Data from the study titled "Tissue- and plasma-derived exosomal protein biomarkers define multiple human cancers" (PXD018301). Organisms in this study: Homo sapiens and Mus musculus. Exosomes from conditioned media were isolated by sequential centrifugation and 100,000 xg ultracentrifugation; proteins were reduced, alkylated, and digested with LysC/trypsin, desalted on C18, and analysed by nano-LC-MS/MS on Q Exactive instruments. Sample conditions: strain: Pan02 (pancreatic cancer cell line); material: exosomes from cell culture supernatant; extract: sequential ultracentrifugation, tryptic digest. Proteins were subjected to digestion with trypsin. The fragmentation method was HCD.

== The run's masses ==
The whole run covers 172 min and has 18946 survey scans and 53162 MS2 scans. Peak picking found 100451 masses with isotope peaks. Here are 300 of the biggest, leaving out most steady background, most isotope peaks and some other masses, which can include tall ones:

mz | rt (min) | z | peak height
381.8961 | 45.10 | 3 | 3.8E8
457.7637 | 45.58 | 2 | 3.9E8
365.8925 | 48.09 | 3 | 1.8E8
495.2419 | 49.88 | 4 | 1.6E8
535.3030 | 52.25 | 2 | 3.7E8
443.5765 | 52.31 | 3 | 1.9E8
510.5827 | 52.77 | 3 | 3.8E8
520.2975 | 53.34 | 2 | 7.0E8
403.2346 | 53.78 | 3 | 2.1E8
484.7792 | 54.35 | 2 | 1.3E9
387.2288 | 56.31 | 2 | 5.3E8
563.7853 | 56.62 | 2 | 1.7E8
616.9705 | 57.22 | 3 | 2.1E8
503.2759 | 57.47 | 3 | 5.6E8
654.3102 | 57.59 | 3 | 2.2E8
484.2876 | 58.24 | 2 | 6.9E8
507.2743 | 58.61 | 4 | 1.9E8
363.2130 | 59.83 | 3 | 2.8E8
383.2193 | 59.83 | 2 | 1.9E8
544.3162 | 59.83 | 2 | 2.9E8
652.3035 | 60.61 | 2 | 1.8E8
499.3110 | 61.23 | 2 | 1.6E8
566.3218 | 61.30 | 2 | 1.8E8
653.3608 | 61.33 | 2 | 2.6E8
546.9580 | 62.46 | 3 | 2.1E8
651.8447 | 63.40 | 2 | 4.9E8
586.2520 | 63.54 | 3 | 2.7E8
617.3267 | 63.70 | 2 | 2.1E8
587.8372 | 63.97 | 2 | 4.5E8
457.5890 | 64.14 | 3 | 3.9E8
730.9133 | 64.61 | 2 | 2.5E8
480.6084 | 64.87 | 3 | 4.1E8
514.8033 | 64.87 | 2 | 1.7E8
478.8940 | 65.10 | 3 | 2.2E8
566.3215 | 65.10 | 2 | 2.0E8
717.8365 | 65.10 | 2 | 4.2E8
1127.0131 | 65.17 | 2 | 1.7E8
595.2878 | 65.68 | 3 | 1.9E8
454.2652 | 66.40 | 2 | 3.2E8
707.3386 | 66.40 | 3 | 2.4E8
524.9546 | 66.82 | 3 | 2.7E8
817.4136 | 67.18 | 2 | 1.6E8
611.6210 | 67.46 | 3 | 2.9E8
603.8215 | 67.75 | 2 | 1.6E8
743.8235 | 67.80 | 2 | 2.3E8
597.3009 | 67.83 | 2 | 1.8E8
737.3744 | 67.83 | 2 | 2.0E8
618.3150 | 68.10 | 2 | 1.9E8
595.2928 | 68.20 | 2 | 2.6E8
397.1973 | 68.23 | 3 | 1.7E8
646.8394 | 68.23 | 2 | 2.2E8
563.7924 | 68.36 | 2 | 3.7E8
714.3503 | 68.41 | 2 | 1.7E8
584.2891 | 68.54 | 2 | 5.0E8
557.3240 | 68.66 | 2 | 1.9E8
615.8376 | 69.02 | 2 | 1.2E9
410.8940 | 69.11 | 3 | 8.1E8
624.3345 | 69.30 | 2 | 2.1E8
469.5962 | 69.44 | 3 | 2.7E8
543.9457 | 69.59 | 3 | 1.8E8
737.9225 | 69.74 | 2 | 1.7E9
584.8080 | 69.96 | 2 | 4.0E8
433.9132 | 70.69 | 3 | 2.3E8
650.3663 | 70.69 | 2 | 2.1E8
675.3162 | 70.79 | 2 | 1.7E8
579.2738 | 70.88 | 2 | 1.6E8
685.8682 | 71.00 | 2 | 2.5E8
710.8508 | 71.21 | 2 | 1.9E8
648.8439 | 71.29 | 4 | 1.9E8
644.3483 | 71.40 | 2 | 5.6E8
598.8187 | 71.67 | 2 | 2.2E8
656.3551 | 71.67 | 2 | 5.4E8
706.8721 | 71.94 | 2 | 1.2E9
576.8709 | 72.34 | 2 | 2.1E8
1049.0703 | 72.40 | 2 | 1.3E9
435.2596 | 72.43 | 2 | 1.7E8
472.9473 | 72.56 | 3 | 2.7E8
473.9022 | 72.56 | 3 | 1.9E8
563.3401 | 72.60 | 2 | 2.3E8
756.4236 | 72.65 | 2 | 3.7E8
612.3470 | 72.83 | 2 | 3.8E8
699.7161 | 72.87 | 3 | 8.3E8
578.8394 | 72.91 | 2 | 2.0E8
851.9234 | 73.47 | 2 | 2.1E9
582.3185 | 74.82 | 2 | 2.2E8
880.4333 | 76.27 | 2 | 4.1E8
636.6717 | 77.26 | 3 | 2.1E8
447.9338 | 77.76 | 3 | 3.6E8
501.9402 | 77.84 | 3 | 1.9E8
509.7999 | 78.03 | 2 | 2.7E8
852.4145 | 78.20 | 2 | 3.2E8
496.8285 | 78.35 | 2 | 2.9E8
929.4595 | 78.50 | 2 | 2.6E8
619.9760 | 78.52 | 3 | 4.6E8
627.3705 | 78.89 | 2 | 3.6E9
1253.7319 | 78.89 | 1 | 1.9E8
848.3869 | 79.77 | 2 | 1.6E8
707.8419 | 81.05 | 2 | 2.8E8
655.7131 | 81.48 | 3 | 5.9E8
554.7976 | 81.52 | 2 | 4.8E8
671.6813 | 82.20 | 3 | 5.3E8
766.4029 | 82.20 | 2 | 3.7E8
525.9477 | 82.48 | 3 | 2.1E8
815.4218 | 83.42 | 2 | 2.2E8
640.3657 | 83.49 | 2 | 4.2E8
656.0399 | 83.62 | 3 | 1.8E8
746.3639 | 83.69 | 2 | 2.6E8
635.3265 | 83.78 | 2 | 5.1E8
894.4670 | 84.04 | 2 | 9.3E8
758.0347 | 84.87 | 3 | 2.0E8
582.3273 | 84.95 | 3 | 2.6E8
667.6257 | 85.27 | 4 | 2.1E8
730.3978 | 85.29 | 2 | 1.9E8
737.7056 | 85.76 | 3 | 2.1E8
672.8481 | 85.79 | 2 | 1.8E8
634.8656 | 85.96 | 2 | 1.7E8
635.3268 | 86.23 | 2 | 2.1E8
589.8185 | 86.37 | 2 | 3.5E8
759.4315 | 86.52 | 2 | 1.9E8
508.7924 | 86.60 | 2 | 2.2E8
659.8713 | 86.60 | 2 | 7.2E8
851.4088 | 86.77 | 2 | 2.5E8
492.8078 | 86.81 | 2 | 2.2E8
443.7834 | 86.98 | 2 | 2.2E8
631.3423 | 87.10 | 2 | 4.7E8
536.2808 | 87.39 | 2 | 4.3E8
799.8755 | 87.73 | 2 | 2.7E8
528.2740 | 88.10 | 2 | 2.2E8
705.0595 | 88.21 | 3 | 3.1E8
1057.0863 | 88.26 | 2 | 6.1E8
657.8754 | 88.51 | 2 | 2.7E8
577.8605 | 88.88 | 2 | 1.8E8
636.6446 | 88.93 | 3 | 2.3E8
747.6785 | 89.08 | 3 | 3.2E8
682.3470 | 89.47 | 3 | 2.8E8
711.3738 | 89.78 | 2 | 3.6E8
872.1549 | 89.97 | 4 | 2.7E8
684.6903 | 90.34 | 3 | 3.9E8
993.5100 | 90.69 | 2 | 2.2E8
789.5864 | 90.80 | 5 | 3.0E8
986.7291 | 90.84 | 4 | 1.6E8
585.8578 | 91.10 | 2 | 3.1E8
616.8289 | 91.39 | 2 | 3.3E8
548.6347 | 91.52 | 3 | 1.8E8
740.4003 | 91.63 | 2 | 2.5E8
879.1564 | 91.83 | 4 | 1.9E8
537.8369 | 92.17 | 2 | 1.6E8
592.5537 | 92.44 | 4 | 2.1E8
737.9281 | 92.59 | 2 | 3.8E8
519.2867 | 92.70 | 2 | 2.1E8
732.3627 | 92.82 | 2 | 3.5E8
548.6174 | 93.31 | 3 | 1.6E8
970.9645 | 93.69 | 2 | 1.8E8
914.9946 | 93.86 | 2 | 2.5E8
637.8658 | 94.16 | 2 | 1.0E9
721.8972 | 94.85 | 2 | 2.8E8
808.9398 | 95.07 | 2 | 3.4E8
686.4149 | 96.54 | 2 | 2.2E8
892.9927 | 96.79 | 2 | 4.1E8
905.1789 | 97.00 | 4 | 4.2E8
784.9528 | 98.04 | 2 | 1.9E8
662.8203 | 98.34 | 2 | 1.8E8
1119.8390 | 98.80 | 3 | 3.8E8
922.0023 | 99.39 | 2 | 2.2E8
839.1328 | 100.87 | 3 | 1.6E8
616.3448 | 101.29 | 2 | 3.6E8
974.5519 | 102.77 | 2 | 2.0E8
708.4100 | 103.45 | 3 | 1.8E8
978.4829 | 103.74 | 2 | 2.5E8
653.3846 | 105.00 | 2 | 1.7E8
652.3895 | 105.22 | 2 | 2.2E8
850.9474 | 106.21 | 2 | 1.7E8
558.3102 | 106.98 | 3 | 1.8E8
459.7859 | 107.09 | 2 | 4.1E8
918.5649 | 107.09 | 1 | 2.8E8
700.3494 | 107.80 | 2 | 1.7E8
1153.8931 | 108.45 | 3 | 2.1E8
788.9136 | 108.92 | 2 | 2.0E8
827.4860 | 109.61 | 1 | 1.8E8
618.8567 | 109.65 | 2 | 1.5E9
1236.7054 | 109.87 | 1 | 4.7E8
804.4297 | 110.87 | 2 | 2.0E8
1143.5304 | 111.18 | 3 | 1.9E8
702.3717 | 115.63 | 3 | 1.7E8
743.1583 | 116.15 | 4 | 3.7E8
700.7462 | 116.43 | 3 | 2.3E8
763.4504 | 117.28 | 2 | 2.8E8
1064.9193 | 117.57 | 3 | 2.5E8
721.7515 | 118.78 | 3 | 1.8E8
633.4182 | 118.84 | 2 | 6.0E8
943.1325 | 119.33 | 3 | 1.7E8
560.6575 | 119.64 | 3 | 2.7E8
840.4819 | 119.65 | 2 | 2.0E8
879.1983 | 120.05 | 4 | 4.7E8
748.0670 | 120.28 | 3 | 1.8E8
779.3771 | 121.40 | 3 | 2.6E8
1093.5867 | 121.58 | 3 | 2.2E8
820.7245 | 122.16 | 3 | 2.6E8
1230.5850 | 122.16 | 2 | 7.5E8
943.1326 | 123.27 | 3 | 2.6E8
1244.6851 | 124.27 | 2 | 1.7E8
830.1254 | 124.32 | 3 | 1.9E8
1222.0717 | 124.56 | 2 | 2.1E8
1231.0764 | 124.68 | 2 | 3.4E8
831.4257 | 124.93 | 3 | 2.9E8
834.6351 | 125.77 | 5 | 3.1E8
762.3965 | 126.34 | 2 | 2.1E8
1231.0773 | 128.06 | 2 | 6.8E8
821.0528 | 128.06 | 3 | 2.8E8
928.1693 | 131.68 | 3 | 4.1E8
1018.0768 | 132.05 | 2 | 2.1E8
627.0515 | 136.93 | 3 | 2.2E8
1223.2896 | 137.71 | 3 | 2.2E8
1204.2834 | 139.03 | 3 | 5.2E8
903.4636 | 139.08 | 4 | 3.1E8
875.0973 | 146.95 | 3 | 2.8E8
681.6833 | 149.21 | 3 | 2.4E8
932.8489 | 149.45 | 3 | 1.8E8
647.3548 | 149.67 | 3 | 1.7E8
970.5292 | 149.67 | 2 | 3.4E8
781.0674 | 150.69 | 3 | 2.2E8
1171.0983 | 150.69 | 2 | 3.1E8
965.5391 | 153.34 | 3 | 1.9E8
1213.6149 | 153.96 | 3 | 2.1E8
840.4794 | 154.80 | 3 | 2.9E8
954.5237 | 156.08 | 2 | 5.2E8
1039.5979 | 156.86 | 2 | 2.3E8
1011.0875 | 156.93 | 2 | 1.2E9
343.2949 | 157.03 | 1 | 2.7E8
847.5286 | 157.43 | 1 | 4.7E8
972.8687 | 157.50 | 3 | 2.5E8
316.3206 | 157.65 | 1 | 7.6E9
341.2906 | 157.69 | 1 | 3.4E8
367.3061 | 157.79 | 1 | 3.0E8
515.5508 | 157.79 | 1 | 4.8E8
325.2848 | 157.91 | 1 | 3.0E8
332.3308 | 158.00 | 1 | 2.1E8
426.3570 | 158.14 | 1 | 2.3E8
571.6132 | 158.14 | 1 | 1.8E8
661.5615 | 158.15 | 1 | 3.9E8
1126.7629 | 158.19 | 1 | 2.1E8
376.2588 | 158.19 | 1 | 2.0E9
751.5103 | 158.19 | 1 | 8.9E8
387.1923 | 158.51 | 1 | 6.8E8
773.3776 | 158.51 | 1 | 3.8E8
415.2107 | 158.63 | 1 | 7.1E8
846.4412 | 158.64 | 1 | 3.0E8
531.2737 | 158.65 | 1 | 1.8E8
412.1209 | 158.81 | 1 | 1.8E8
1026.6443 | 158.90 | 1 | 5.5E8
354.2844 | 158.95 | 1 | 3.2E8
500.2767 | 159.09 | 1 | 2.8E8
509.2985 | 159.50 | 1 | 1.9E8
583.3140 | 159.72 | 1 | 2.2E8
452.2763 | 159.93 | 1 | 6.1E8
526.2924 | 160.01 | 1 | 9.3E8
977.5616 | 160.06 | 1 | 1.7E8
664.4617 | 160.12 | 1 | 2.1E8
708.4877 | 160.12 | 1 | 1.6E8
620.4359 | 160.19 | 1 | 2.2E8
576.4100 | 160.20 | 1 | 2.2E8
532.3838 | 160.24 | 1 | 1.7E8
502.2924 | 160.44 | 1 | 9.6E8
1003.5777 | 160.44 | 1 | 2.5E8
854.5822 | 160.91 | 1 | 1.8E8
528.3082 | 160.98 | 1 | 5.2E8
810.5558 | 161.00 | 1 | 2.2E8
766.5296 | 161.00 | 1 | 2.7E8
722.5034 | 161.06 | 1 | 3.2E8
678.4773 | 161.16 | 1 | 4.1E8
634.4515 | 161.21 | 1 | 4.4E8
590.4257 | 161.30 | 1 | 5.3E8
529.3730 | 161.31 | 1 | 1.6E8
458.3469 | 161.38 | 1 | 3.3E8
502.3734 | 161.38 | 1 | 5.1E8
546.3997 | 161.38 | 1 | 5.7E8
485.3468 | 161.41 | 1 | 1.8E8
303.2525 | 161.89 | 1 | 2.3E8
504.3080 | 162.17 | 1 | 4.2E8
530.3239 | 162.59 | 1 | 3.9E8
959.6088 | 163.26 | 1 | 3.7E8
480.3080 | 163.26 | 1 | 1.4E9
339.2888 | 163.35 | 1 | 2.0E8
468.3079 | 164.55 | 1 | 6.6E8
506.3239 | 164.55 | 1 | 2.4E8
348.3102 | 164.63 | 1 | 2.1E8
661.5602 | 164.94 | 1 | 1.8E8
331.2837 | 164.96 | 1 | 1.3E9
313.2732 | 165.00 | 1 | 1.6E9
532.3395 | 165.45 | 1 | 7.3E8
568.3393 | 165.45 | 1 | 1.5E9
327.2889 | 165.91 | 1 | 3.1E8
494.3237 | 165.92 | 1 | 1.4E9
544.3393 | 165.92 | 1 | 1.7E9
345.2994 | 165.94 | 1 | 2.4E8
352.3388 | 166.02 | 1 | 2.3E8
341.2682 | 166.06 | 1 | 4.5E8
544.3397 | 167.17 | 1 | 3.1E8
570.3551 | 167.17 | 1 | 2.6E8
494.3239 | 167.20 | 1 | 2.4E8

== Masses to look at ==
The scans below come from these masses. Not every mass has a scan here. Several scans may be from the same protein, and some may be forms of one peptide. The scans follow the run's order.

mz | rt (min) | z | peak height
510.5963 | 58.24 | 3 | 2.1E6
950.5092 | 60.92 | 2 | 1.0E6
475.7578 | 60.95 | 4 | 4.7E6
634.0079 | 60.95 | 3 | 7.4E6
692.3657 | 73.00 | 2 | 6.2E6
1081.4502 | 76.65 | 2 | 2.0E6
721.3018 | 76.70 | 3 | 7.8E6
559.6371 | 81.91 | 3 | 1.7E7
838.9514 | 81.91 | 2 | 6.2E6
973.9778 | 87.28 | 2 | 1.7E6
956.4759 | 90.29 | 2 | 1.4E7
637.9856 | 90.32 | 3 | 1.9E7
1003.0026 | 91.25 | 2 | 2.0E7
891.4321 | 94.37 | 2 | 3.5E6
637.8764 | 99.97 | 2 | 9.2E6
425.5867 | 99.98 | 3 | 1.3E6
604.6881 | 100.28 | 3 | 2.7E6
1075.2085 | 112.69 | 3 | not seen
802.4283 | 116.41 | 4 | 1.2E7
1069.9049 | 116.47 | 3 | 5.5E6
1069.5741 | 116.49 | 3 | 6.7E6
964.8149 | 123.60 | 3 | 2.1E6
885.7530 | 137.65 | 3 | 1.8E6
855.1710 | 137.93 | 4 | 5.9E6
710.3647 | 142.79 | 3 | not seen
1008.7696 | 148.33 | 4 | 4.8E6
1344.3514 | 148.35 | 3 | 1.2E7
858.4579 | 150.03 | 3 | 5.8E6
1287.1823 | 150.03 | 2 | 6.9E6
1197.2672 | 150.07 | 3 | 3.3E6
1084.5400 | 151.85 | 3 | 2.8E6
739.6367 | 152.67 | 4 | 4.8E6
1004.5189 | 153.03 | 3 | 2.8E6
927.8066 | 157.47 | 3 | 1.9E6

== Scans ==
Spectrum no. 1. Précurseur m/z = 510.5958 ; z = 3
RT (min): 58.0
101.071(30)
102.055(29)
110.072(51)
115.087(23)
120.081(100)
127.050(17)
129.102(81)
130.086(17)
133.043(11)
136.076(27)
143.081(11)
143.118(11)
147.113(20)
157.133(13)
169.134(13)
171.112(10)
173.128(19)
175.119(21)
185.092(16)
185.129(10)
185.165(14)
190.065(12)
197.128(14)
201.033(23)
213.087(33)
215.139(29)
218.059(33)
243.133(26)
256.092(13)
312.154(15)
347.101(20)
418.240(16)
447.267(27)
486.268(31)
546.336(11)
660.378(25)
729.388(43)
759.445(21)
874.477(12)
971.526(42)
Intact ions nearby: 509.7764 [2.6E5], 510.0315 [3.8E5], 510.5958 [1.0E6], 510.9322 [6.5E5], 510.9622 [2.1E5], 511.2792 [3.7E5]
Best candidate: GC[+57.0215]EIVPDVNVSGRK
Assignment confidence: 99%
Peak annotations: 102.055 = imm. E; 129.102 = y1-H2O; 130.086 = y1-NH3; 133.043 = imm. C(cam); 147.113 = y1; 190.065 = a2; 218.059 = b2; 312.154 = int. VPD; 347.101 = b3; 447.267 = y4; 486.268 = y9++; 546.336 = y5; 660.378 = y6; 759.445 = y7; 874.477 = y8; 971.526 = y9

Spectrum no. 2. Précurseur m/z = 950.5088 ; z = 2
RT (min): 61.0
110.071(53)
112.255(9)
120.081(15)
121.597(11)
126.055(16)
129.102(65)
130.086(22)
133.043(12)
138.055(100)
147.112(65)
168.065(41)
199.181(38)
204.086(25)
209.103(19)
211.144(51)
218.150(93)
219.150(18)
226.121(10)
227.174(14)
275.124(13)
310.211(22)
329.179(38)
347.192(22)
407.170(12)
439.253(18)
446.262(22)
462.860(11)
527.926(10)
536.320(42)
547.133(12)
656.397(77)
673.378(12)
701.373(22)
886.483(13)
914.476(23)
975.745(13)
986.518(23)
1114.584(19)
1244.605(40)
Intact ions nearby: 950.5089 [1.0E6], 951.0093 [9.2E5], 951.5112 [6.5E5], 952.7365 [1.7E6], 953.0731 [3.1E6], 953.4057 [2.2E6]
Best candidate: ILEAHHNVAQMPLVEAK
Assignment confidence: 99%
Peak annotations: 110.071 = imm. H; 129.102 = y1-H2O; 130.086 = y1-NH3; 147.112 = y1; 199.181 = a2; 209.103 = int. AH; 211.144 = int. PL; 218.150 = y2; 227.174 = b2; 275.124 = int. HH; 310.211 = int. PLV; 329.179 = y3-H2O; 347.192 = y3; 439.253 = int. PLVE; 446.262 = y4; 656.397 = y6; 673.378 = a6; 701.373 = b6; 886.483 = a8; 914.476 = b8; 986.518 = y9; 1244.605 = b11

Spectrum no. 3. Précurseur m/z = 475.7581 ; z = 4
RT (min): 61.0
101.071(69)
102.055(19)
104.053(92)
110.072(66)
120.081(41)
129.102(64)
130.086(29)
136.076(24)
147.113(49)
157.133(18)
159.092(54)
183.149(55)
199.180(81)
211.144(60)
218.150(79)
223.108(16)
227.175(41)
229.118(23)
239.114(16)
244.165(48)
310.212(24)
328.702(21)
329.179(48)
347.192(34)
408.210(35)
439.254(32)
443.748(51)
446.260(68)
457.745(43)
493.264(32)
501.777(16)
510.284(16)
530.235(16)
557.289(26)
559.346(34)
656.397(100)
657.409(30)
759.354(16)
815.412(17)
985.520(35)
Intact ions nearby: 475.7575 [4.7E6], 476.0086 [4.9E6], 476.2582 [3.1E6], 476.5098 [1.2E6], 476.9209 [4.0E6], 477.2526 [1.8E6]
The same neutral mass as scan 2, in a different charge state and at about the same time. Recurring here: scan 2's b2, y1, y2, y3, y4 and y6.
Best candidate: ILEAHHNVAQMPLVEAK
Assignment confidence: 99%
Peak annotations: 101.071 = imm. Q; 102.055 = imm. E; 104.053 = imm. M; 110.072 = imm. H; 129.102 = y1-H2O; 130.086 = y1-NH3; 147.113 = y1; 183.149 = int. PL-CO; 199.180 = a2; 211.144 = int. PL; 218.150 = y2; 227.175 = b2; 229.118 = int. VE; 310.212 = int. PLV; 328.702 = y6++; 329.179 = b9+++; 347.192 = y3; 408.210 = b7++; 439.254 = int. PLVE; 446.260 = y4; 457.745 = b8++; 493.264 = b9++; 557.289 = b10++; 559.346 = y5; 656.397 = y6; 815.412 = b7; 985.520 = b9

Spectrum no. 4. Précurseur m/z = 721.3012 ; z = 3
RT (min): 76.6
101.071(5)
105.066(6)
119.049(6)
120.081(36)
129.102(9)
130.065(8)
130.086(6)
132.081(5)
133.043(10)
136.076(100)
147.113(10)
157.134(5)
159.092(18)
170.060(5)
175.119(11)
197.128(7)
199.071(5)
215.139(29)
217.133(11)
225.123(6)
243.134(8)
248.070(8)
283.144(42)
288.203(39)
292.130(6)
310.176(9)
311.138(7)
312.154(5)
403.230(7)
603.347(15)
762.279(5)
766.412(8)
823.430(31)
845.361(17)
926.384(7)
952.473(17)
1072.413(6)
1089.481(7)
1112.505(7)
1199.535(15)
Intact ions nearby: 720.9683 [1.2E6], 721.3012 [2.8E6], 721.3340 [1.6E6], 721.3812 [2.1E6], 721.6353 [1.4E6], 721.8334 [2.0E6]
Best candidate: YFDEGRGSC[+57.0215]PFGGNC[+57.0215]FYK isolated at M+1
Assignment confidence: 90%
Peak annotations: 120.081 = imm. F; 129.102 = y1-H2O; 130.086 = y1-NH3; 133.043 = imm. C(cam); 136.076 = imm. Y; 147.113 = y1; 248.070 = int. SC[+57.0215]; 283.144 = a2; 310.176 = y2; 311.138 = b2; 845.361 = y7; 1072.413 = b9; 1089.481 = y9

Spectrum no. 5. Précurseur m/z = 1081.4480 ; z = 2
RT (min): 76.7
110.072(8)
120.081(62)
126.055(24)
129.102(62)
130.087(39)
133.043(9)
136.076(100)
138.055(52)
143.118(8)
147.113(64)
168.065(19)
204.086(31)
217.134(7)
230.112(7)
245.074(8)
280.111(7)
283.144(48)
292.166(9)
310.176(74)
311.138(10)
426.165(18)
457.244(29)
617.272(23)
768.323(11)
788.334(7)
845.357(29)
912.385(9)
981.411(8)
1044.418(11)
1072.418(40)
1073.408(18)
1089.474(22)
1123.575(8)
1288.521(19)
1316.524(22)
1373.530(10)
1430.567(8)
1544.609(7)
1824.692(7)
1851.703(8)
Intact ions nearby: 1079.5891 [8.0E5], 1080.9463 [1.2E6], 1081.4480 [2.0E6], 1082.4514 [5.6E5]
Best candidate: YFDEGRGSC[+57.0215]PFGGNC[+57.0215]FYK isolated at M+1
Assignment confidence: 99%
Peak annotations: 120.081 = imm. F; 129.102 = y1-H2O; 130.087 = y1-NH3; 133.043 = imm. C(cam); 136.076 = imm. Y; 147.113 = y1; 245.074 = int. DE; 283.144 = a2; 292.166 = y2-H2O; 310.176 = y2; 311.138 = b2; 426.165 = b3; 457.244 = y3; 617.272 = y4; 768.323 = b6; 788.334 = y6; 845.357 = y7; 912.385 = b8; 1044.418 = a9; 1072.418 = b9; 1089.474 = y9; 1316.524 = b11; 1373.530 = b12; 1430.567 = b13; 1544.609 = b14; 1851.703 = b16

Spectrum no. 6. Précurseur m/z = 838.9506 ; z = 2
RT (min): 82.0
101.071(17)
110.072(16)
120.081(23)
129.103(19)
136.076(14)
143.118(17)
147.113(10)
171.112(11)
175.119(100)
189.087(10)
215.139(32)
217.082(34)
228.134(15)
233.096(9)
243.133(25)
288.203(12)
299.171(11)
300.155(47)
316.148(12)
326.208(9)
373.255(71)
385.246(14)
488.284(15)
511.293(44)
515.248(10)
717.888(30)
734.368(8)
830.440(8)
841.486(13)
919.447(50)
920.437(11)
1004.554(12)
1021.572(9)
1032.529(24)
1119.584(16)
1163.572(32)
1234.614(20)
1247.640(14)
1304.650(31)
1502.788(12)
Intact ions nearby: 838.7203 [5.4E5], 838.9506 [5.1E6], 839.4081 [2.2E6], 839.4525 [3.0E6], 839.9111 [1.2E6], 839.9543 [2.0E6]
Best candidate: IEGLQDYTIRDVVR
Assignment confidence: 99%
Peak annotations: 101.071 = imm. Q; 136.076 = imm. Y; 143.118 = int. GL-CO; 171.112 = int. GL; 175.119 = y1; 215.139 = a2; 243.133 = b2; 299.171 = int. GLQ; 300.155 = b3; 373.255 = y3; 488.284 = y4; 511.293 = y8++; 717.888 = y12++; 830.440 = parent-NH3++; 841.486 = y7-NH3; 920.437 = b8; 1004.554 = y8-NH3; 1021.572 = y8; 1119.584 = y9-NH3; 1247.640 = y10-NH3; 1304.650 = b11; 1502.788 = b13

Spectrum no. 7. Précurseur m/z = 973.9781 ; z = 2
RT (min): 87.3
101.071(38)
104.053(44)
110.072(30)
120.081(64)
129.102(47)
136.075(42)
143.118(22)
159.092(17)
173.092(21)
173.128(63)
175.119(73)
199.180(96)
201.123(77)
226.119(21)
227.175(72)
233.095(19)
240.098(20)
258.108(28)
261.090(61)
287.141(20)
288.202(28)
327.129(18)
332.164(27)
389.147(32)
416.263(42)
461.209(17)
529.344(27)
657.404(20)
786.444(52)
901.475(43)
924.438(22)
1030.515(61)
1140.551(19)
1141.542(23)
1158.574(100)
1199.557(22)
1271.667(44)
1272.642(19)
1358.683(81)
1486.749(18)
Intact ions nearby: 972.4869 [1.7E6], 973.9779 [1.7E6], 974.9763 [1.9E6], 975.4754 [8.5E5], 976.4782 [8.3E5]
Best candidate: SLMEQSIQEDEQLQLR
Assignment confidence: 99%
Peak annotations: 101.071 = imm. Q; 104.053 = imm. M; 173.128 = a2; 175.119 = y1; 201.123 = b2; 233.095 = int. ME-CO; 240.098 = int. EQ-H2O; 258.108 = int. EQ; 261.090 = int. ME; 288.202 = y2; 332.164 = b3; 389.147 = int. MEQ; 416.263 = y3; 461.209 = b4; 529.344 = y4; 657.404 = y5; 786.444 = y6; 901.475 = y7; 1030.515 = y8; 1141.542 = y9-NH3; 1158.574 = y9; 1271.667 = y10; 1358.683 = y11; 1486.749 = y12

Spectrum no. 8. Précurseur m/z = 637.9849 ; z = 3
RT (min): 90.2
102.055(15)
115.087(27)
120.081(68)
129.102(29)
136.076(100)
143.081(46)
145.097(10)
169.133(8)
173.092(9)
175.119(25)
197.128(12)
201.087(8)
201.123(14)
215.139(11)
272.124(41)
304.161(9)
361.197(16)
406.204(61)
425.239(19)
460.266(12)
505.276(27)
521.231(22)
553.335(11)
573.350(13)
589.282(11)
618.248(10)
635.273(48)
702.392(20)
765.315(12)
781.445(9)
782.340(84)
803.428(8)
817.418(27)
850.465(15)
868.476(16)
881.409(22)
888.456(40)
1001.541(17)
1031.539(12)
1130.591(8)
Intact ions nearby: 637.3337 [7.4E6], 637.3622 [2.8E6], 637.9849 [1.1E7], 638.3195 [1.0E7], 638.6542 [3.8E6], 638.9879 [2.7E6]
Best candidate: DLKPVLDSYVFNDGSSR
Assignment confidence: 99%
Peak annotations: 120.081 = imm. F; 136.076 = imm. Y; 169.133 = int. PV-CO; 175.119 = y1; 197.128 = int. PV; 201.123 = a2; 406.204 = y4; 425.239 = int. PVLD; 521.231 = y5; 553.335 = b5; 618.248 = y6-NH3; 635.273 = y6; 765.315 = y7-NH3; 781.445 = b7; 782.340 = y7; 850.465 = b8-H2O; 868.476 = b8; 881.409 = y8; 1031.539 = b9

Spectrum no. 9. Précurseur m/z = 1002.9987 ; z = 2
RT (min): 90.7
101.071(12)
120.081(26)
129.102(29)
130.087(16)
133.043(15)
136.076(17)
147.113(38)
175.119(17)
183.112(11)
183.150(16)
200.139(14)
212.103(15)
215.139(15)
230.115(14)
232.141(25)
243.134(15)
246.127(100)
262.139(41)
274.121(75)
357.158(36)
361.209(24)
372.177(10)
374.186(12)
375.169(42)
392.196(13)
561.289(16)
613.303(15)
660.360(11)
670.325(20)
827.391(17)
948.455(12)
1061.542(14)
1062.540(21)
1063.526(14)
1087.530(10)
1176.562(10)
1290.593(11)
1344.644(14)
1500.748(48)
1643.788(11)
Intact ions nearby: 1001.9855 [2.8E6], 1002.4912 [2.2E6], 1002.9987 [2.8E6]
Best candidate: LEEMVTRLDQEVAEVDK isolated at M+1
Assignment confidence: 99%
Peak annotations: 101.071 = imm. Q; 129.102 = y1-H2O; 130.087 = y1-NH3; 147.113 = y1; 215.139 = a2; 243.134 = b2; 262.139 = y2; 361.209 = y3; 372.177 = b3; 561.289 = y5; 660.360 = y6; 1087.530 = b9; 1344.644 = b11; 1643.788 = b14

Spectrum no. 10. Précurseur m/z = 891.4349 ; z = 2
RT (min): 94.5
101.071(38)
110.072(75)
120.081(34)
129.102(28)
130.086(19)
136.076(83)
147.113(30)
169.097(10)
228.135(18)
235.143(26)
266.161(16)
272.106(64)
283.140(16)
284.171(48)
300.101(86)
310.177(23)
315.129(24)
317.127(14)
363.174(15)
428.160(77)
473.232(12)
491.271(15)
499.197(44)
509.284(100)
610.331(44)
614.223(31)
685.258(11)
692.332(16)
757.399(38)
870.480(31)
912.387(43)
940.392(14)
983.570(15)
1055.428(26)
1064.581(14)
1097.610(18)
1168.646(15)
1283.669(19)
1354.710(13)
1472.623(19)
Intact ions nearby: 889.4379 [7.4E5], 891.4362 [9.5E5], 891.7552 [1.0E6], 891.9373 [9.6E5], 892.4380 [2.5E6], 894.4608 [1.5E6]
Best candidate: C[+39.9949]GVQADANLLFTPQHK
Assignment confidence: 70%
Peak annotations: 101.071 = imm. Q; 110.072 = imm. H; 120.081 = imm. F; 129.102 = y1-H2O; 130.086 = y1-NH3; 147.113 = y1; 228.135 = int. VQ; 266.161 = y2-H2O; 272.106 = a3; 284.171 = y2; 300.101 = b3; 315.129 = int. QAD; 428.160 = b4; 491.271 = y4-H2O; 499.197 = b5; 509.284 = y4; 610.331 = y5; 614.223 = b6; 685.258 = b7; 757.399 = y6; 870.480 = y7; 912.387 = b9; 983.570 = y8; 1097.610 = y9; 1168.646 = y10; 1283.669 = y11; 1354.710 = y12

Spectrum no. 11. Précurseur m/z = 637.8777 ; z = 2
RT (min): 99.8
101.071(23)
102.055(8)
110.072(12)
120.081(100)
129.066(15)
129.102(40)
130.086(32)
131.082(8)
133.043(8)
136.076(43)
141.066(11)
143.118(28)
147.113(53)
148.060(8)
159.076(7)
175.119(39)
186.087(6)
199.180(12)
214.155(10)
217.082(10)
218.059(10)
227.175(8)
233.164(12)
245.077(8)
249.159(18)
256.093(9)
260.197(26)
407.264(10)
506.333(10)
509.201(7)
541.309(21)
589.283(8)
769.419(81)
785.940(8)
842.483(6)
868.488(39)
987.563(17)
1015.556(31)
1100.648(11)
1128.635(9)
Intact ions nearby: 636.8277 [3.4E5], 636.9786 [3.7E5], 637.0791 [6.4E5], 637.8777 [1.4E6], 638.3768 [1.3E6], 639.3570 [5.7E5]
Best candidate: RGVIDLDVFLK
Assignment confidence: 99%
Peak annotations: 120.081 = imm. F; 129.102 = y1-H2O; 130.086 = y1-NH3; 147.113 = y1; 260.197 = y2; 407.264 = y3; 506.333 = y4; 541.309 = b5; 769.419 = b7; 868.488 = b8; 987.563 = a9; 1015.556 = b9; 1100.648 = a10; 1128.635 = b10

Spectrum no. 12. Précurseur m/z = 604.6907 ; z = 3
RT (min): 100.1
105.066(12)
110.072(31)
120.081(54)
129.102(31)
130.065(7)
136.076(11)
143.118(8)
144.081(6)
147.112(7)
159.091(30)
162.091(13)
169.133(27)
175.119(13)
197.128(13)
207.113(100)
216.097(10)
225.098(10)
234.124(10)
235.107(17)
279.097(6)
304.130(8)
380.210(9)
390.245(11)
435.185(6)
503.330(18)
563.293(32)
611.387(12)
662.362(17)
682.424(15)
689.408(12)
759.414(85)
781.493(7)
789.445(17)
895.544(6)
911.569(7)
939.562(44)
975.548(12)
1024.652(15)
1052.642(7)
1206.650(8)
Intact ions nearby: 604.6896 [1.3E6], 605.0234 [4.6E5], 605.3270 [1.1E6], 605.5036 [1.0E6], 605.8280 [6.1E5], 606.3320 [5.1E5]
Best candidate: LIRIDAVTGIPVTTWR isolated at M+1
Assignment confidence: 99%
Peak annotations: 159.091 = imm. W; 175.119 = y1; 380.210 = y6++; 563.293 = y4; 611.387 = b5; 662.362 = y5; 682.424 = b6; 759.414 = y6; 781.493 = b7; 911.569 = a9; 939.562 = b9; 1024.652 = a10; 1052.642 = b10

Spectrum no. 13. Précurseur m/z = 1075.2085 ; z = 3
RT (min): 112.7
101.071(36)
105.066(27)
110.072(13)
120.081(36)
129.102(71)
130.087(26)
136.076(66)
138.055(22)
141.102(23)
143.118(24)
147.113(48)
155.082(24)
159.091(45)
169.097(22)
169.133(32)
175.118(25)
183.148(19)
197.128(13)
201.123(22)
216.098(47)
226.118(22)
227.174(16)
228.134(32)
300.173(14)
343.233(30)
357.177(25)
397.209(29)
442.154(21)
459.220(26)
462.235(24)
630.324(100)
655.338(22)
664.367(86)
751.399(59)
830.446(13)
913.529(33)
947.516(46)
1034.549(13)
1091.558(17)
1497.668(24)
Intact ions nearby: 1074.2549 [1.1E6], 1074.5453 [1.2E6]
Best candidate: NSKEPVIEDILNLESSSTSSGSPVSPGLYSK isolated at M+2
Assignment confidence: 85%
Peak annotations: 129.102 = y1-H2O; 130.087 = y1-NH3; 136.076 = imm. Y; 147.113 = y1; 357.177 = int. NLE; 397.209 = y3; 459.220 = b4; 655.338 = b6; 664.367 = y6; 751.399 = y7; 947.516 = y9; 1034.549 = y10; 1091.558 = y11

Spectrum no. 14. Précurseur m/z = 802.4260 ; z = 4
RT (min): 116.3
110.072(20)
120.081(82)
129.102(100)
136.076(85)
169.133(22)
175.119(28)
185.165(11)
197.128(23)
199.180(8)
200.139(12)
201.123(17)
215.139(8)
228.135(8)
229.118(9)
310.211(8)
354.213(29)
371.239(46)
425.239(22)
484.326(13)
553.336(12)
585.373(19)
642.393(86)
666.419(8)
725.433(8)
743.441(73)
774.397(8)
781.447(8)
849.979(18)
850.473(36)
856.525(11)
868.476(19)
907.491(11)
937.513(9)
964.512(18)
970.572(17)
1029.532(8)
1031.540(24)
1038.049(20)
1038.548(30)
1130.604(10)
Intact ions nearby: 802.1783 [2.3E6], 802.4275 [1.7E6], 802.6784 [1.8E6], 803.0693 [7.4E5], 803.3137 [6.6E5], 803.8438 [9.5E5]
Best candidate: DLKPVLDSYVFNDGSSRELVNLTGTIPVR isolated at M+2
Assignment confidence: 98%
Peak annotations: 120.081 = imm. F; 136.076 = imm. Y; 169.133 = int. PV-CO; 175.119 = y1; 197.128 = int. PV; 200.139 = int. NL-CO; 201.123 = a2; 215.139 = int. LT; 228.135 = int. NL; 229.118 = b2; 310.211 = int. PVL; 354.213 = y3-NH3; 371.239 = y3; 425.239 = int. PVLD; 484.326 = y4; 553.336 = b5; 585.373 = y5; 642.393 = y6; 666.419 = b6; 725.433 = y7-H2O; 743.441 = y7; 781.447 = b7; 849.979 = y16++; 850.473 = b8-H2O; 856.525 = y8; 868.476 = b8; 907.491 = y17++; 964.512 = y18++; 970.572 = y9; 1029.532 = y19-NH3++; 1031.540 = b9; 1038.049 = y19++; 1038.548 = y19++ 13C; 1130.604 = b10

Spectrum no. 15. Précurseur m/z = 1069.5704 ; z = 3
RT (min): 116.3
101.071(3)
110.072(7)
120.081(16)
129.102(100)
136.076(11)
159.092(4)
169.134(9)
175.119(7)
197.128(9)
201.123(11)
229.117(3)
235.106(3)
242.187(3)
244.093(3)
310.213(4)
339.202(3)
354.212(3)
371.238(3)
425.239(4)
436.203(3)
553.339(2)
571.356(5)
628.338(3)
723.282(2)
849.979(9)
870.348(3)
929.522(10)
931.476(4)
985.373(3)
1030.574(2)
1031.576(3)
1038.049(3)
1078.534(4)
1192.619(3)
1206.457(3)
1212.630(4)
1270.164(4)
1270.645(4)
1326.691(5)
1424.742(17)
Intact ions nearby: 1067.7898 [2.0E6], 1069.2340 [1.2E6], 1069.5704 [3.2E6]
Best candidate: DLKPVLDSYVFNDGSSRELVNLTGTIPVR isolated at M+2
Assignment confidence: 90%
Peak annotations: 120.081 = imm. F; 136.076 = imm. Y; 175.119 = y1; 201.123 = a2; 229.117 = b2; 310.213 = int. PVL; 339.202 = b3-H2O; 354.212 = y3-NH3; 371.238 = y3; 425.239 = int. PVLD; 553.339 = b5; 849.979 = y16++; 1038.049 = y19++; 1212.630 = y22++; 1270.164 = y23++; 1326.691 = y24++; 1424.742 = y26++

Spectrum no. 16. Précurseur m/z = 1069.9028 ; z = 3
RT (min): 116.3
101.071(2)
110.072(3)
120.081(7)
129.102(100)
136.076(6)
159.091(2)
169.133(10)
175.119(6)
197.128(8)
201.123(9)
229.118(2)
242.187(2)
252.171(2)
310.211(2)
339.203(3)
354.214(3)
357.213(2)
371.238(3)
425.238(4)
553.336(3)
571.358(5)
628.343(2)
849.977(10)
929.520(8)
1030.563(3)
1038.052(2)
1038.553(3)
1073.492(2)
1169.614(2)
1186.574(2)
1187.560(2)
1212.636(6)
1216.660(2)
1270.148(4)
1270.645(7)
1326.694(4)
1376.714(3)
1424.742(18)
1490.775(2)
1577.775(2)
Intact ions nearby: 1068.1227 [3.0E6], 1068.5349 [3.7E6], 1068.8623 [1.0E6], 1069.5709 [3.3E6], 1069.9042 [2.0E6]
Best candidate: DLKPVLDSYVFNDGSSRELVNLTGTIPVR isolated at M+3
Assignment confidence: 90%
Peak annotations: 120.081 = imm. F; 136.076 = imm. Y; 175.119 = y1; 201.123 = a2; 229.118 = b2; 310.211 = int. PVL; 339.203 = b3-H2O; 354.214 = y3-NH3; 357.213 = b3; 371.238 = y3; 425.238 = int. PVLD; 553.336 = b5; 849.977 = y16++; 1030.563 = y28+++; 1038.052 = y19++; 1038.553 = y19++ 13C; 1212.636 = y22++; 1270.148 = y23++; 1270.645 = y23++ 13C; 1326.694 = y24++; 1424.742 = y26++

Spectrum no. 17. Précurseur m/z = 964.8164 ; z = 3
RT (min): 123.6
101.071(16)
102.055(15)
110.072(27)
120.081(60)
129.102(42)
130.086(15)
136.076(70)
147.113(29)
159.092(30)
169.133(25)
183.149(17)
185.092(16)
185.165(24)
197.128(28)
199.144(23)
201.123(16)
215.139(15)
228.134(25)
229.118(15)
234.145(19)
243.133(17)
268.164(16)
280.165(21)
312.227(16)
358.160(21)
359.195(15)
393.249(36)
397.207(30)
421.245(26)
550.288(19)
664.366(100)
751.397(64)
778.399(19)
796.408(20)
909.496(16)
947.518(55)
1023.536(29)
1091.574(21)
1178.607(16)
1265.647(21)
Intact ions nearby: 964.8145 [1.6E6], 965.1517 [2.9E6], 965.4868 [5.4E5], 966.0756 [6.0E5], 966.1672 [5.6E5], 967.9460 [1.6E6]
Best candidate: EPVIEDILNLESSSTSSGSPVSPGLYSK
Assignment confidence: 90%
Peak annotations: 102.055 = a1; 129.102 = y1-H2O; 130.086 = y1-NH3; 136.076 = imm. Y; 147.113 = y1; 169.133 = int. PV-CO; 185.092 = int. SP; 197.128 = int. PV; 201.123 = int. DI-CO; 215.139 = int. IE-CO; 228.134 = int. LN; 229.118 = int. DI; 234.145 = y2; 243.133 = int. IE; 268.164 = int. PGL; 358.160 = int. IED; 397.207 = y3; 421.245 = b4-H2O; 550.288 = b5-H2O; 664.366 = y6; 751.397 = y7; 778.399 = b7-H2O; 796.408 = b7; 909.496 = b8; 947.518 = y9; 1023.536 = b9; 1091.574 = y11; 1178.607 = y12; 1265.647 = b11

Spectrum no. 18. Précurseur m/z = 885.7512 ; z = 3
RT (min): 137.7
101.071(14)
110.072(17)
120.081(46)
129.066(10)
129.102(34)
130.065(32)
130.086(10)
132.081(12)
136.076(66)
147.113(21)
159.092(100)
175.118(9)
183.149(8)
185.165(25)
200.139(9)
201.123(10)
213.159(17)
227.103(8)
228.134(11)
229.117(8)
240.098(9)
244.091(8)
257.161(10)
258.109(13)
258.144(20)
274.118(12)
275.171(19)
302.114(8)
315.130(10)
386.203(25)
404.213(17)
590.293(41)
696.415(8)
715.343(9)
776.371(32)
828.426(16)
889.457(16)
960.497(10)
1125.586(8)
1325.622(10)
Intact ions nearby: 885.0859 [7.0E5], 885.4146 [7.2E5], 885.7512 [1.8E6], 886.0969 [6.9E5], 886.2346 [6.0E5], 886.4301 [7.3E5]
Best candidate: LVEQMNIAQDWSDYALWWEQK isolated at M+2
Assignment confidence: 98%
Peak annotations: 101.071 = imm. Q; 129.102 = y1-H2O; 130.086 = y1-NH3; 136.076 = imm. Y; 147.113 = y1; 159.092 = imm. W; 185.165 = a2; 200.139 = int. NI-CO; 201.123 = int. VE-CO; 213.159 = b2; 228.134 = int. NI; 229.117 = int. VE; 240.098 = int. EQ-H2O; 244.091 = int. QD; 257.161 = y2-H2O; 258.109 = int. EQ; 258.144 = y2-NH3; 274.118 = int. WS; 275.171 = y2; 302.114 = int. DW; 315.130 = int. AQD; 386.203 = y3-H2O; 404.213 = y3; 590.293 = y4; 715.343 = b6; 776.371 = y5; 828.426 = b7; 889.457 = y6; 960.497 = y7; 1325.622 = y10

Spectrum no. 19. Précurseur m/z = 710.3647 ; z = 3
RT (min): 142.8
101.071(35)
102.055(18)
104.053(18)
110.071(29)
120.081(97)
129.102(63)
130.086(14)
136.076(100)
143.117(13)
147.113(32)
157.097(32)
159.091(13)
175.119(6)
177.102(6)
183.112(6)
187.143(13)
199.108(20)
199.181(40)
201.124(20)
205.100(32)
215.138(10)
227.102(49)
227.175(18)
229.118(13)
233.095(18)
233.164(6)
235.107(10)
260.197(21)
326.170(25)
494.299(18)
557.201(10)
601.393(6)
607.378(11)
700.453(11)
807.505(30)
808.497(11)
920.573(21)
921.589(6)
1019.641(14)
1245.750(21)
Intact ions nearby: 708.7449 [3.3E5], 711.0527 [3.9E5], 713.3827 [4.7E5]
Best candidate: TMADSSYQPEVISILSFLK
Assignment confidence: 99%
Peak annotations: 101.071 = imm. Q; 102.055 = imm. E; 104.053 = imm. M; 120.081 = imm. F; 129.102 = y1-H2O; 130.086 = y1-NH3; 136.076 = imm. Y; 147.113 = y1; 183.112 = int. IS-H2O; 199.108 = int. PE-CO; 199.181 = int. IL-CO; 201.124 = int. IS; 205.100 = a2; 227.102 = int. PE; 227.175 = int. IL; 229.118 = int. EV; 233.095 = b2; 235.107 = int. SF; 260.197 = y2; 326.170 = int. PEV; 494.299 = y4; 607.378 = y5; 807.505 = y7; 920.573 = y8; 1019.641 = y9; 1245.750 = y11

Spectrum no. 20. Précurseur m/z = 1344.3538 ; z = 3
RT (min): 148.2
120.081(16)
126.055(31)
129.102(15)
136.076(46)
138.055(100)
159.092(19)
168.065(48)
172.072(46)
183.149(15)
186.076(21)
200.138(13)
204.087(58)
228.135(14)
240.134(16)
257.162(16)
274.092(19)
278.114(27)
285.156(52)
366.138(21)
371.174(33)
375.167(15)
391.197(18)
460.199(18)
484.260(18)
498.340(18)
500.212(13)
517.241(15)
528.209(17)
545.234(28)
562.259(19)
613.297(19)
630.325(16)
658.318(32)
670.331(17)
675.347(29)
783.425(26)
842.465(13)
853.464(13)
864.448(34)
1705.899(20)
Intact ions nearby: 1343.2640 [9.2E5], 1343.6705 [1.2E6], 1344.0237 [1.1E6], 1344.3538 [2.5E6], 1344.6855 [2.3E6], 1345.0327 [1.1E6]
Best candidate: GNIYNIPIC[+57.0215]LWLLDTYPYNPPIC[+57.0215]FVKPTSSMTIK isolated at M+2
Assignment confidence: 60%
Peak annotations: 120.081 = imm. F; 129.102 = y1-H2O; 136.076 = imm. Y; 159.092 = imm. W; 172.072 = b2; 257.162 = a3; 285.156 = b3; 371.174 = int. PIC[+57.0215]; 375.167 = int. PYN; 391.197 = int. NIY; 460.199 = int. C[+57.0215]LW; 484.260 = int. IPIC[+57.0215]; 545.234 = b5-NH3; 562.259 = b5; 658.318 = b6-NH3; 675.347 = b6; 783.425 = int. PIC[+57.0215]LWL; 864.448 = y8; 1705.899 = y15

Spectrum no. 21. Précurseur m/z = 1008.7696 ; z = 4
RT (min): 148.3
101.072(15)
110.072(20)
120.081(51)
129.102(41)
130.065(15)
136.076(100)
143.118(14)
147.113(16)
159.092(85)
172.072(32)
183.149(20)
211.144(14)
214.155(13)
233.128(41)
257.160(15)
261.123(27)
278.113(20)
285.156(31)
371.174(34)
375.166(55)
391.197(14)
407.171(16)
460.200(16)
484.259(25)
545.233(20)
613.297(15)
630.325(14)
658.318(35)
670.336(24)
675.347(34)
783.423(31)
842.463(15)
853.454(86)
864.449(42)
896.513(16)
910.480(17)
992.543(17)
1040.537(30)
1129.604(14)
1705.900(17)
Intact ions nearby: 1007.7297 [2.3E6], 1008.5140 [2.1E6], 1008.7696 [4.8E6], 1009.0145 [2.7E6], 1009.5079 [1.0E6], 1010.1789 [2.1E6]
Best candidate: GNIYNIPIC[+57.0215]LWLLDTYPYNPPIC[+57.0215]FVKPTSSMTIK isolated at M+3
Assignment confidence: 90%
Peak annotations: 120.081 = imm. F; 129.102 = y1-H2O; 136.076 = imm. Y; 147.113 = y1; 159.092 = imm. W; 172.072 = b2; 183.149 = int. IP-CO; 211.144 = int. IP; 233.128 = int. YP-CO; 257.160 = a3; 261.123 = int. YP; 278.113 = int. YN; 285.156 = b3; 371.174 = int. PIC[+57.0215]; 375.166 = int. PYN; 391.197 = int. NIY; 460.200 = int. C[+57.0215]LW; 484.259 = int. IPIC[+57.0215]; 545.233 = b5-NH3; 658.318 = b6-NH3; 670.336 = int. PIC[+57.0215]LW; 675.347 = b6; 783.423 = int. PIC[+57.0215]LWL; 853.454 = y15++; 864.449 = y8; 910.480 = y16++; 992.543 = y9; 1040.537 = y18++; 1705.900 = y15

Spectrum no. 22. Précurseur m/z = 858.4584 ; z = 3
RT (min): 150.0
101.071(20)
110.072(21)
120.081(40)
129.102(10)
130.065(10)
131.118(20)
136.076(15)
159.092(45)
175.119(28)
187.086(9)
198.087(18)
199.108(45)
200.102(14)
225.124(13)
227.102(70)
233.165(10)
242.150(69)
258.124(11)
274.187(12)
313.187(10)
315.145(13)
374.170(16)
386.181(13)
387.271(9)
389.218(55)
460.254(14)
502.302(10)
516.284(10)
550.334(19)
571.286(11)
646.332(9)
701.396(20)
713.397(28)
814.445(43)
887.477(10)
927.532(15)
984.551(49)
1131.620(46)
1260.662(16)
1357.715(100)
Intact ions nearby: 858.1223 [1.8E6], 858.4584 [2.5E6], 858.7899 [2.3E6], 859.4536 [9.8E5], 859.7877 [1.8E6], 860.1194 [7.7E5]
Best candidate: LQFIQAWQSLPEFGLTYYLVR isolated at M+1
Assignment confidence: 99%
Peak annotations: 101.071 = imm. Q; 120.081 = imm. F; 136.076 = imm. Y; 159.092 = imm. W; 175.119 = y1; 199.108 = int. PE-CO; 200.102 = int. QA; 225.124 = b2-NH3; 227.102 = int. PE; 242.150 = b2; 258.124 = int. AW; 274.187 = y2; 313.187 = int. IQA; 315.145 = int. WQ; 374.170 = int. PEF; 386.181 = int. QAW; 387.271 = y3; 389.218 = b3; 460.254 = int. FIQA; 502.302 = b4; 550.334 = y4; 701.396 = b6; 713.397 = y5; 814.445 = y6; 887.477 = b7; 927.532 = y7; 984.551 = y8; 1131.620 = y9; 1260.662 = y10; 1357.715 = y11

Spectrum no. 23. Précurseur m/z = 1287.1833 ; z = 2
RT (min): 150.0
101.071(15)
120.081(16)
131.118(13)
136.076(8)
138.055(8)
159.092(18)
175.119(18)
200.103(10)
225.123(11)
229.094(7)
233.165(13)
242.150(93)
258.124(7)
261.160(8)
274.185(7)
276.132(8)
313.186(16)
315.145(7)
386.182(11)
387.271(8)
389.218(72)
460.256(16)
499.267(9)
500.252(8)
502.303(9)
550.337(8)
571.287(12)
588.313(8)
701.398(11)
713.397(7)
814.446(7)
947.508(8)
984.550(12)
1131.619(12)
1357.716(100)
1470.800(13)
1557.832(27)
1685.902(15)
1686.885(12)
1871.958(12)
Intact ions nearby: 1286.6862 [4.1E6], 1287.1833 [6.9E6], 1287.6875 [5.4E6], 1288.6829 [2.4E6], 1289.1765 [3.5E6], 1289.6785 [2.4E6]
Best candidate: LQFIQAWQSLPEFGLTYYLVR isolated at M+1
Assignment confidence: 99%
Peak annotations: 101.071 = imm. Q; 120.081 = imm. F; 136.076 = imm. Y; 159.092 = imm. W; 175.119 = y1; 200.103 = int. QA; 225.123 = b2-NH3; 233.165 = int. FI-CO; 242.150 = b2; 258.124 = int. AW; 261.160 = int. FI; 274.185 = y2; 276.132 = int. QF; 313.186 = int. IQA; 315.145 = int. WQ; 386.182 = int. QAW; 387.271 = y3; 389.218 = b3; 460.256 = int. FIQA; 499.267 = int. IQAW; 502.303 = b4; 550.337 = y4; 701.398 = b6; 713.397 = y5; 814.446 = y6; 984.550 = y8; 1131.619 = y9; 1357.716 = y11; 1470.800 = y12; 1557.832 = y13; 1685.902 = y14; 1871.958 = y15

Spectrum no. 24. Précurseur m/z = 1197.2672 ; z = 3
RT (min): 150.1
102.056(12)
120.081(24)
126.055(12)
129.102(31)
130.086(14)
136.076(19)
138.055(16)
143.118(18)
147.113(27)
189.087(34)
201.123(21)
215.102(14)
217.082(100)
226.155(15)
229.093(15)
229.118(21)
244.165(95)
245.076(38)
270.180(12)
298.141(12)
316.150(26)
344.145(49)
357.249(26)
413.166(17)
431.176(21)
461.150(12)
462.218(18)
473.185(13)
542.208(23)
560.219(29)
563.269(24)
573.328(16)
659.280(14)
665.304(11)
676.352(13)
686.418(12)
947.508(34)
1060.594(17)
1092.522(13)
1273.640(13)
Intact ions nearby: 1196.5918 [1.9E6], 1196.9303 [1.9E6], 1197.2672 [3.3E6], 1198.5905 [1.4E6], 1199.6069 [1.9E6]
Best candidate: SEVDEVEAALSSLEVTLEGGKADNTLEDITDIPK isolated at M+2
Assignment confidence: 65%
Close rivals: SEVDEVEAALSSLEVTLEGGKADN[+0.9840]TLEDITDIPK isolated at M+1 - 25%
Either deamidation, or the instrument picked a heavier isotope.
Peak annotations (first sequence): 102.056 = imm. E; 129.102 = y1-H2O; 130.086 = y1-NH3; 147.113 = y1; 189.087 = a2; 201.123 = int. LS; 215.102 = int. VD; 217.082 = b2; 226.155 = y2-H2O; 229.118 = int. EV; 244.165 = y2; 245.076 = int. DE; 298.141 = b3-H2O; 316.150 = b3; 344.145 = int. EVD; 357.249 = y3; 413.166 = b4-H2O; 431.176 = b4; 473.185 = int. EVDE; 542.208 = b5-H2O; 560.219 = b5; 573.328 = y5

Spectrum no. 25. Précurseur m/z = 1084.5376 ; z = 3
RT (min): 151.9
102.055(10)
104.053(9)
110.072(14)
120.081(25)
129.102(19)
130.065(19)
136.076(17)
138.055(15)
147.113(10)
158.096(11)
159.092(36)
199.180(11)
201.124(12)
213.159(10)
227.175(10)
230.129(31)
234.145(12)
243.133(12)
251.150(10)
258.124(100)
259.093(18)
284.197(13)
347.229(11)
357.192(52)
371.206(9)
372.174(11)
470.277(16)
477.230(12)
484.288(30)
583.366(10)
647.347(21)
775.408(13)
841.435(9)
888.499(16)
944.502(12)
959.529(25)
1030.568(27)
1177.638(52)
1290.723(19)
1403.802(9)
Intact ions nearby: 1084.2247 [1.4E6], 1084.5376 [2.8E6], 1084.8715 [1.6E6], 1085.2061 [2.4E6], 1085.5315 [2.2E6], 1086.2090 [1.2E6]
Best candidate: WAVLLEEIDC[+57.0215]TEEEMLIFAALQYHISK
Assignment confidence: 99%
Peak annotations: 102.055 = imm. E; 104.053 = imm. M; 110.072 = imm. H; 120.081 = imm. F; 129.102 = y1-H2O; 136.076 = imm. Y; 147.113 = y1; 159.092 = imm. W; 199.180 = int. LL-CO; 201.124 = int. IS; 213.159 = int. VL; 227.175 = int. LL; 230.129 = a2; 234.145 = y2; 243.133 = int. LE; 251.150 = int. HI; 258.124 = b2; 259.093 = int. EE; 284.197 = int. AVL; 347.229 = y3; 357.192 = b3; 372.174 = int. LEE; 470.277 = b4; 484.288 = y4; 583.366 = b5; 647.347 = y5; 775.408 = y6; 888.499 = y7; 959.529 = y8; 1030.568 = y9; 1177.638 = y10; 1290.723 = y11; 1403.802 = y12

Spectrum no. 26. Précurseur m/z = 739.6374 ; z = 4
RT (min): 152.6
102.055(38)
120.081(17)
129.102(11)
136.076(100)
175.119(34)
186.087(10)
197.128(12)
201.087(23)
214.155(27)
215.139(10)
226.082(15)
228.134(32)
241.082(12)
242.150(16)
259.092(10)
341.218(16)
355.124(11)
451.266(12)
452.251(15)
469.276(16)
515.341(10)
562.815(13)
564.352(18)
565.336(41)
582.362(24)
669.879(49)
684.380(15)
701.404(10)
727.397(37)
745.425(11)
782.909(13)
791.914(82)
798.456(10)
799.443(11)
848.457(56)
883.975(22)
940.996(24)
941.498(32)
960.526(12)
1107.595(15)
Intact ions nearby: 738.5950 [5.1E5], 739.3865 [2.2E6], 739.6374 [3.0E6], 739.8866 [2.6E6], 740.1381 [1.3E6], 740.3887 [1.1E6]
Best candidate: QILNLYAEENAIEDTIFYLGEALRR isolated at M+1
Assignment confidence: 99%
Peak annotations: 102.055 = imm. E; 120.081 = imm. F; 136.076 = imm. Y; 175.119 = y1; 186.087 = int. NA; 197.128 = int. TI-H2O; 201.087 = int. AE; 214.155 = a2; 215.139 = int. TI; 228.134 = int. LN; 241.082 = int. EE-H2O; 242.150 = b2; 259.092 = int. EE; 341.218 = int. ILN; 451.266 = b4-H2O; 452.251 = b4-NH3; 469.276 = b4; 515.341 = y4; 562.815 = y9++; 564.352 = b5-H2O; 565.336 = b5-NH3; 582.362 = b5; 669.879 = y11++; 684.380 = y6-NH3; 701.404 = y6; 727.397 = y12++; 745.425 = b6; 782.909 = y13-H2O++; 791.914 = y13++; 798.456 = b7-H2O; 848.457 = y14++; 883.975 = y15++; 940.996 = y16++; 941.498 = y16++ 13C; 960.526 = y8-NH3; 1107.595 = y9-NH3

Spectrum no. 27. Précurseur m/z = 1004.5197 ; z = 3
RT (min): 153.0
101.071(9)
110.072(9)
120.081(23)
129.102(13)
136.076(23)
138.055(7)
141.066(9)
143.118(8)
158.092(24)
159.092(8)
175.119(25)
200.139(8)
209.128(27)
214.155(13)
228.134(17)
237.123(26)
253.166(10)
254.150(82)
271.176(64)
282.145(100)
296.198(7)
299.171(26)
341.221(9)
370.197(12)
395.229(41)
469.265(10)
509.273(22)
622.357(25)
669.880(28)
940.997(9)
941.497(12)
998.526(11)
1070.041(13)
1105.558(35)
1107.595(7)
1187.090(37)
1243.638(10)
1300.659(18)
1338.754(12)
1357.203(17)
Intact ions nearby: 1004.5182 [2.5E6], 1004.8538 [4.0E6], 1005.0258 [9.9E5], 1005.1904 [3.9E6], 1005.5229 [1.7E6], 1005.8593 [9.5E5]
Best candidate: unidentified

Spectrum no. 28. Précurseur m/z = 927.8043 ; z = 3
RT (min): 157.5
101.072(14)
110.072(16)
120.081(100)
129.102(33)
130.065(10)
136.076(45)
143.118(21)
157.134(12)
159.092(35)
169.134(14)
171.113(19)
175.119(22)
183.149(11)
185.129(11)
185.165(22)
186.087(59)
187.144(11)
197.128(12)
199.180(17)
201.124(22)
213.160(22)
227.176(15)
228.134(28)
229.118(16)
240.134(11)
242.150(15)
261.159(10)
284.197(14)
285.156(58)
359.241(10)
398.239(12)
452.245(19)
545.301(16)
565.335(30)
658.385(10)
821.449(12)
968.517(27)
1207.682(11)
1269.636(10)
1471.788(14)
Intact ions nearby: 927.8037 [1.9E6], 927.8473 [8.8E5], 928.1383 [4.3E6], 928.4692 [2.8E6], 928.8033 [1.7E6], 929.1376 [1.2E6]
Best candidate: [-17.0265]-QILNLYAEENAIEDTIFYLGEALR
Assignment confidence: 90%
Peak annotations: 101.072 = imm. Q; 120.081 = imm. F; 136.076 = imm. Y; 175.119 = y1; 197.128 = a2; 359.241 = y3; 452.245 = b4; 545.301 = y5; 565.335 = b5; 658.385 = y6; 821.449 = y7; 968.517 = y8

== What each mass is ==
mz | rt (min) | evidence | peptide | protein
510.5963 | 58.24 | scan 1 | GC[+57.0215]EIVPDVNVSGRK | Fermt1
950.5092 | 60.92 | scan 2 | ILEAHHNVAQMPLVEAK | Fermt1
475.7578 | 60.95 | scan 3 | ILEAHHNVAQMPLVEAK | Fermt1
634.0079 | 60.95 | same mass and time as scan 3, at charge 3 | ILEAHHNVAQMPLVEAK | Fermt1
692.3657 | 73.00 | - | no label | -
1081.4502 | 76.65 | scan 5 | YFDEGRGSC[+57.0215]PFGGNC[+57.0215]FYK isolated at M+1 | Mkrn1
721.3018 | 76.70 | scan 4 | YFDEGRGSC[+57.0215]PFGGNC[+57.0215]FYK isolated at M+1 | Mkrn1
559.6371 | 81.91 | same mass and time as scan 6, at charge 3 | IEGLQDYTIRDVVR | LOC72520 protein (Q811J2)
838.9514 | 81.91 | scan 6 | IEGLQDYTIRDVVR | LOC72520 protein (Q811J2)
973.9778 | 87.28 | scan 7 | SLMEQSIQEDEQLQLR | Fermt1
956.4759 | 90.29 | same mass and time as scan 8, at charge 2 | DLKPVLDSYVFNDGSSR | Tsg101
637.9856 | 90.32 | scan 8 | DLKPVLDSYVFNDGSSR | Tsg101
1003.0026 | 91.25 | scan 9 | LEEMVTRLDQEVAEVDK isolated at M+1 | Tsg101
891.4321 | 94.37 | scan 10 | C[+39.9949]GVQADANLLFTPQHK (uncertain) | Fermt1, if the peptide is right
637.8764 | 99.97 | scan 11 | RGVIDLDVFLK | Tsg101
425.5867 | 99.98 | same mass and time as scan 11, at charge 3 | RGVIDLDVFLK | Tsg101
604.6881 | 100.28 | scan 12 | LIRIDAVTGIPVTTWR isolated at M+1 | Fermt1
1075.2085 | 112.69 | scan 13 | NSKEPVIEDILNLESSSTSSGSPVSPGLYSK isolated at M+2 | Fermt1
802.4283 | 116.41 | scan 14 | DLKPVLDSYVFNDGSSRELVNLTGTIPVR isolated at M+2 | Tsg101
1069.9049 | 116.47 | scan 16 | DLKPVLDSYVFNDGSSRELVNLTGTIPVR isolated at M+3 | Tsg101
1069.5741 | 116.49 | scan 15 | DLKPVLDSYVFNDGSSRELVNLTGTIPVR isolated at M+2 | Tsg101
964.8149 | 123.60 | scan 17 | EPVIEDILNLESSSTSSGSPVSPGLYSK | Fermt1
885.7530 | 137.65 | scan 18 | LVEQMNIAQDWSDYALWWEQK isolated at M+2 | Fermt1
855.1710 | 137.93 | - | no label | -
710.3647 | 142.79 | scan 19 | TMADSSYQPEVISILSFLK | Fermt1
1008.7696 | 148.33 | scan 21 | GNIYNIPIC[+57.0215]LWLLDTYPYNPPIC[+57.0215]FVKPTSSMTIK isolated at M+3 | Tsg101
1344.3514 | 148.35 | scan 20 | GNIYNIPIC[+57.0215]LWLLDTYPYNPPIC[+57.0215]FVKPTSSMTIK isolated at M+2 (uncertain) | Tsg101, if the peptide is right
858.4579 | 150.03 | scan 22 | LQFIQAWQSLPEFGLTYYLVR isolated at M+1 | Fermt1
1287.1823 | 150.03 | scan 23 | LQFIQAWQSLPEFGLTYYLVR isolated at M+1 | Fermt1
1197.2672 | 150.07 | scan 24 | SEVDEVEAALSSLEVTLEGGKADNTLEDITDIPK isolated at M+2 (uncertain) | Fermt1
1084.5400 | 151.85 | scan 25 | WAVLLEEIDC[+57.0215]TEEEMLIFAALQYHISK | Fermt1
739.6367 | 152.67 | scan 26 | QILNLYAEENAIEDTIFYLGEALRR isolated at M+1 | Tsg101
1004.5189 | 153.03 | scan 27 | no label | -
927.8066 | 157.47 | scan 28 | [-17.0265]-QILNLYAEENAIEDTIFYLGEALR | Tsg101

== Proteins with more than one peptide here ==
- Scans 1, 2, 3, 7, 12, 13, 17, 18, 19, 22, 23, 24 and 25: 11 peptides of Fermitin family homolog 1 (Fermt1, P59113). These scans cover residues 46-66, 155-185, 256-271, 298-324, 338-371, 422-435, 476-494, 536-573 and 590-605 of its 677 residues. Scan 10 may belong here too.
- Scans 8, 9, 11, 14, 15, 16, 21, 26 and 28: 7 peptides of Tumor susceptibility gene 101 protein (Tsg101, Q61187). These scans cover residues 34-62, 65-98, 271-287 and 328-362 of its 391 residues. Scan 20 may belong here too.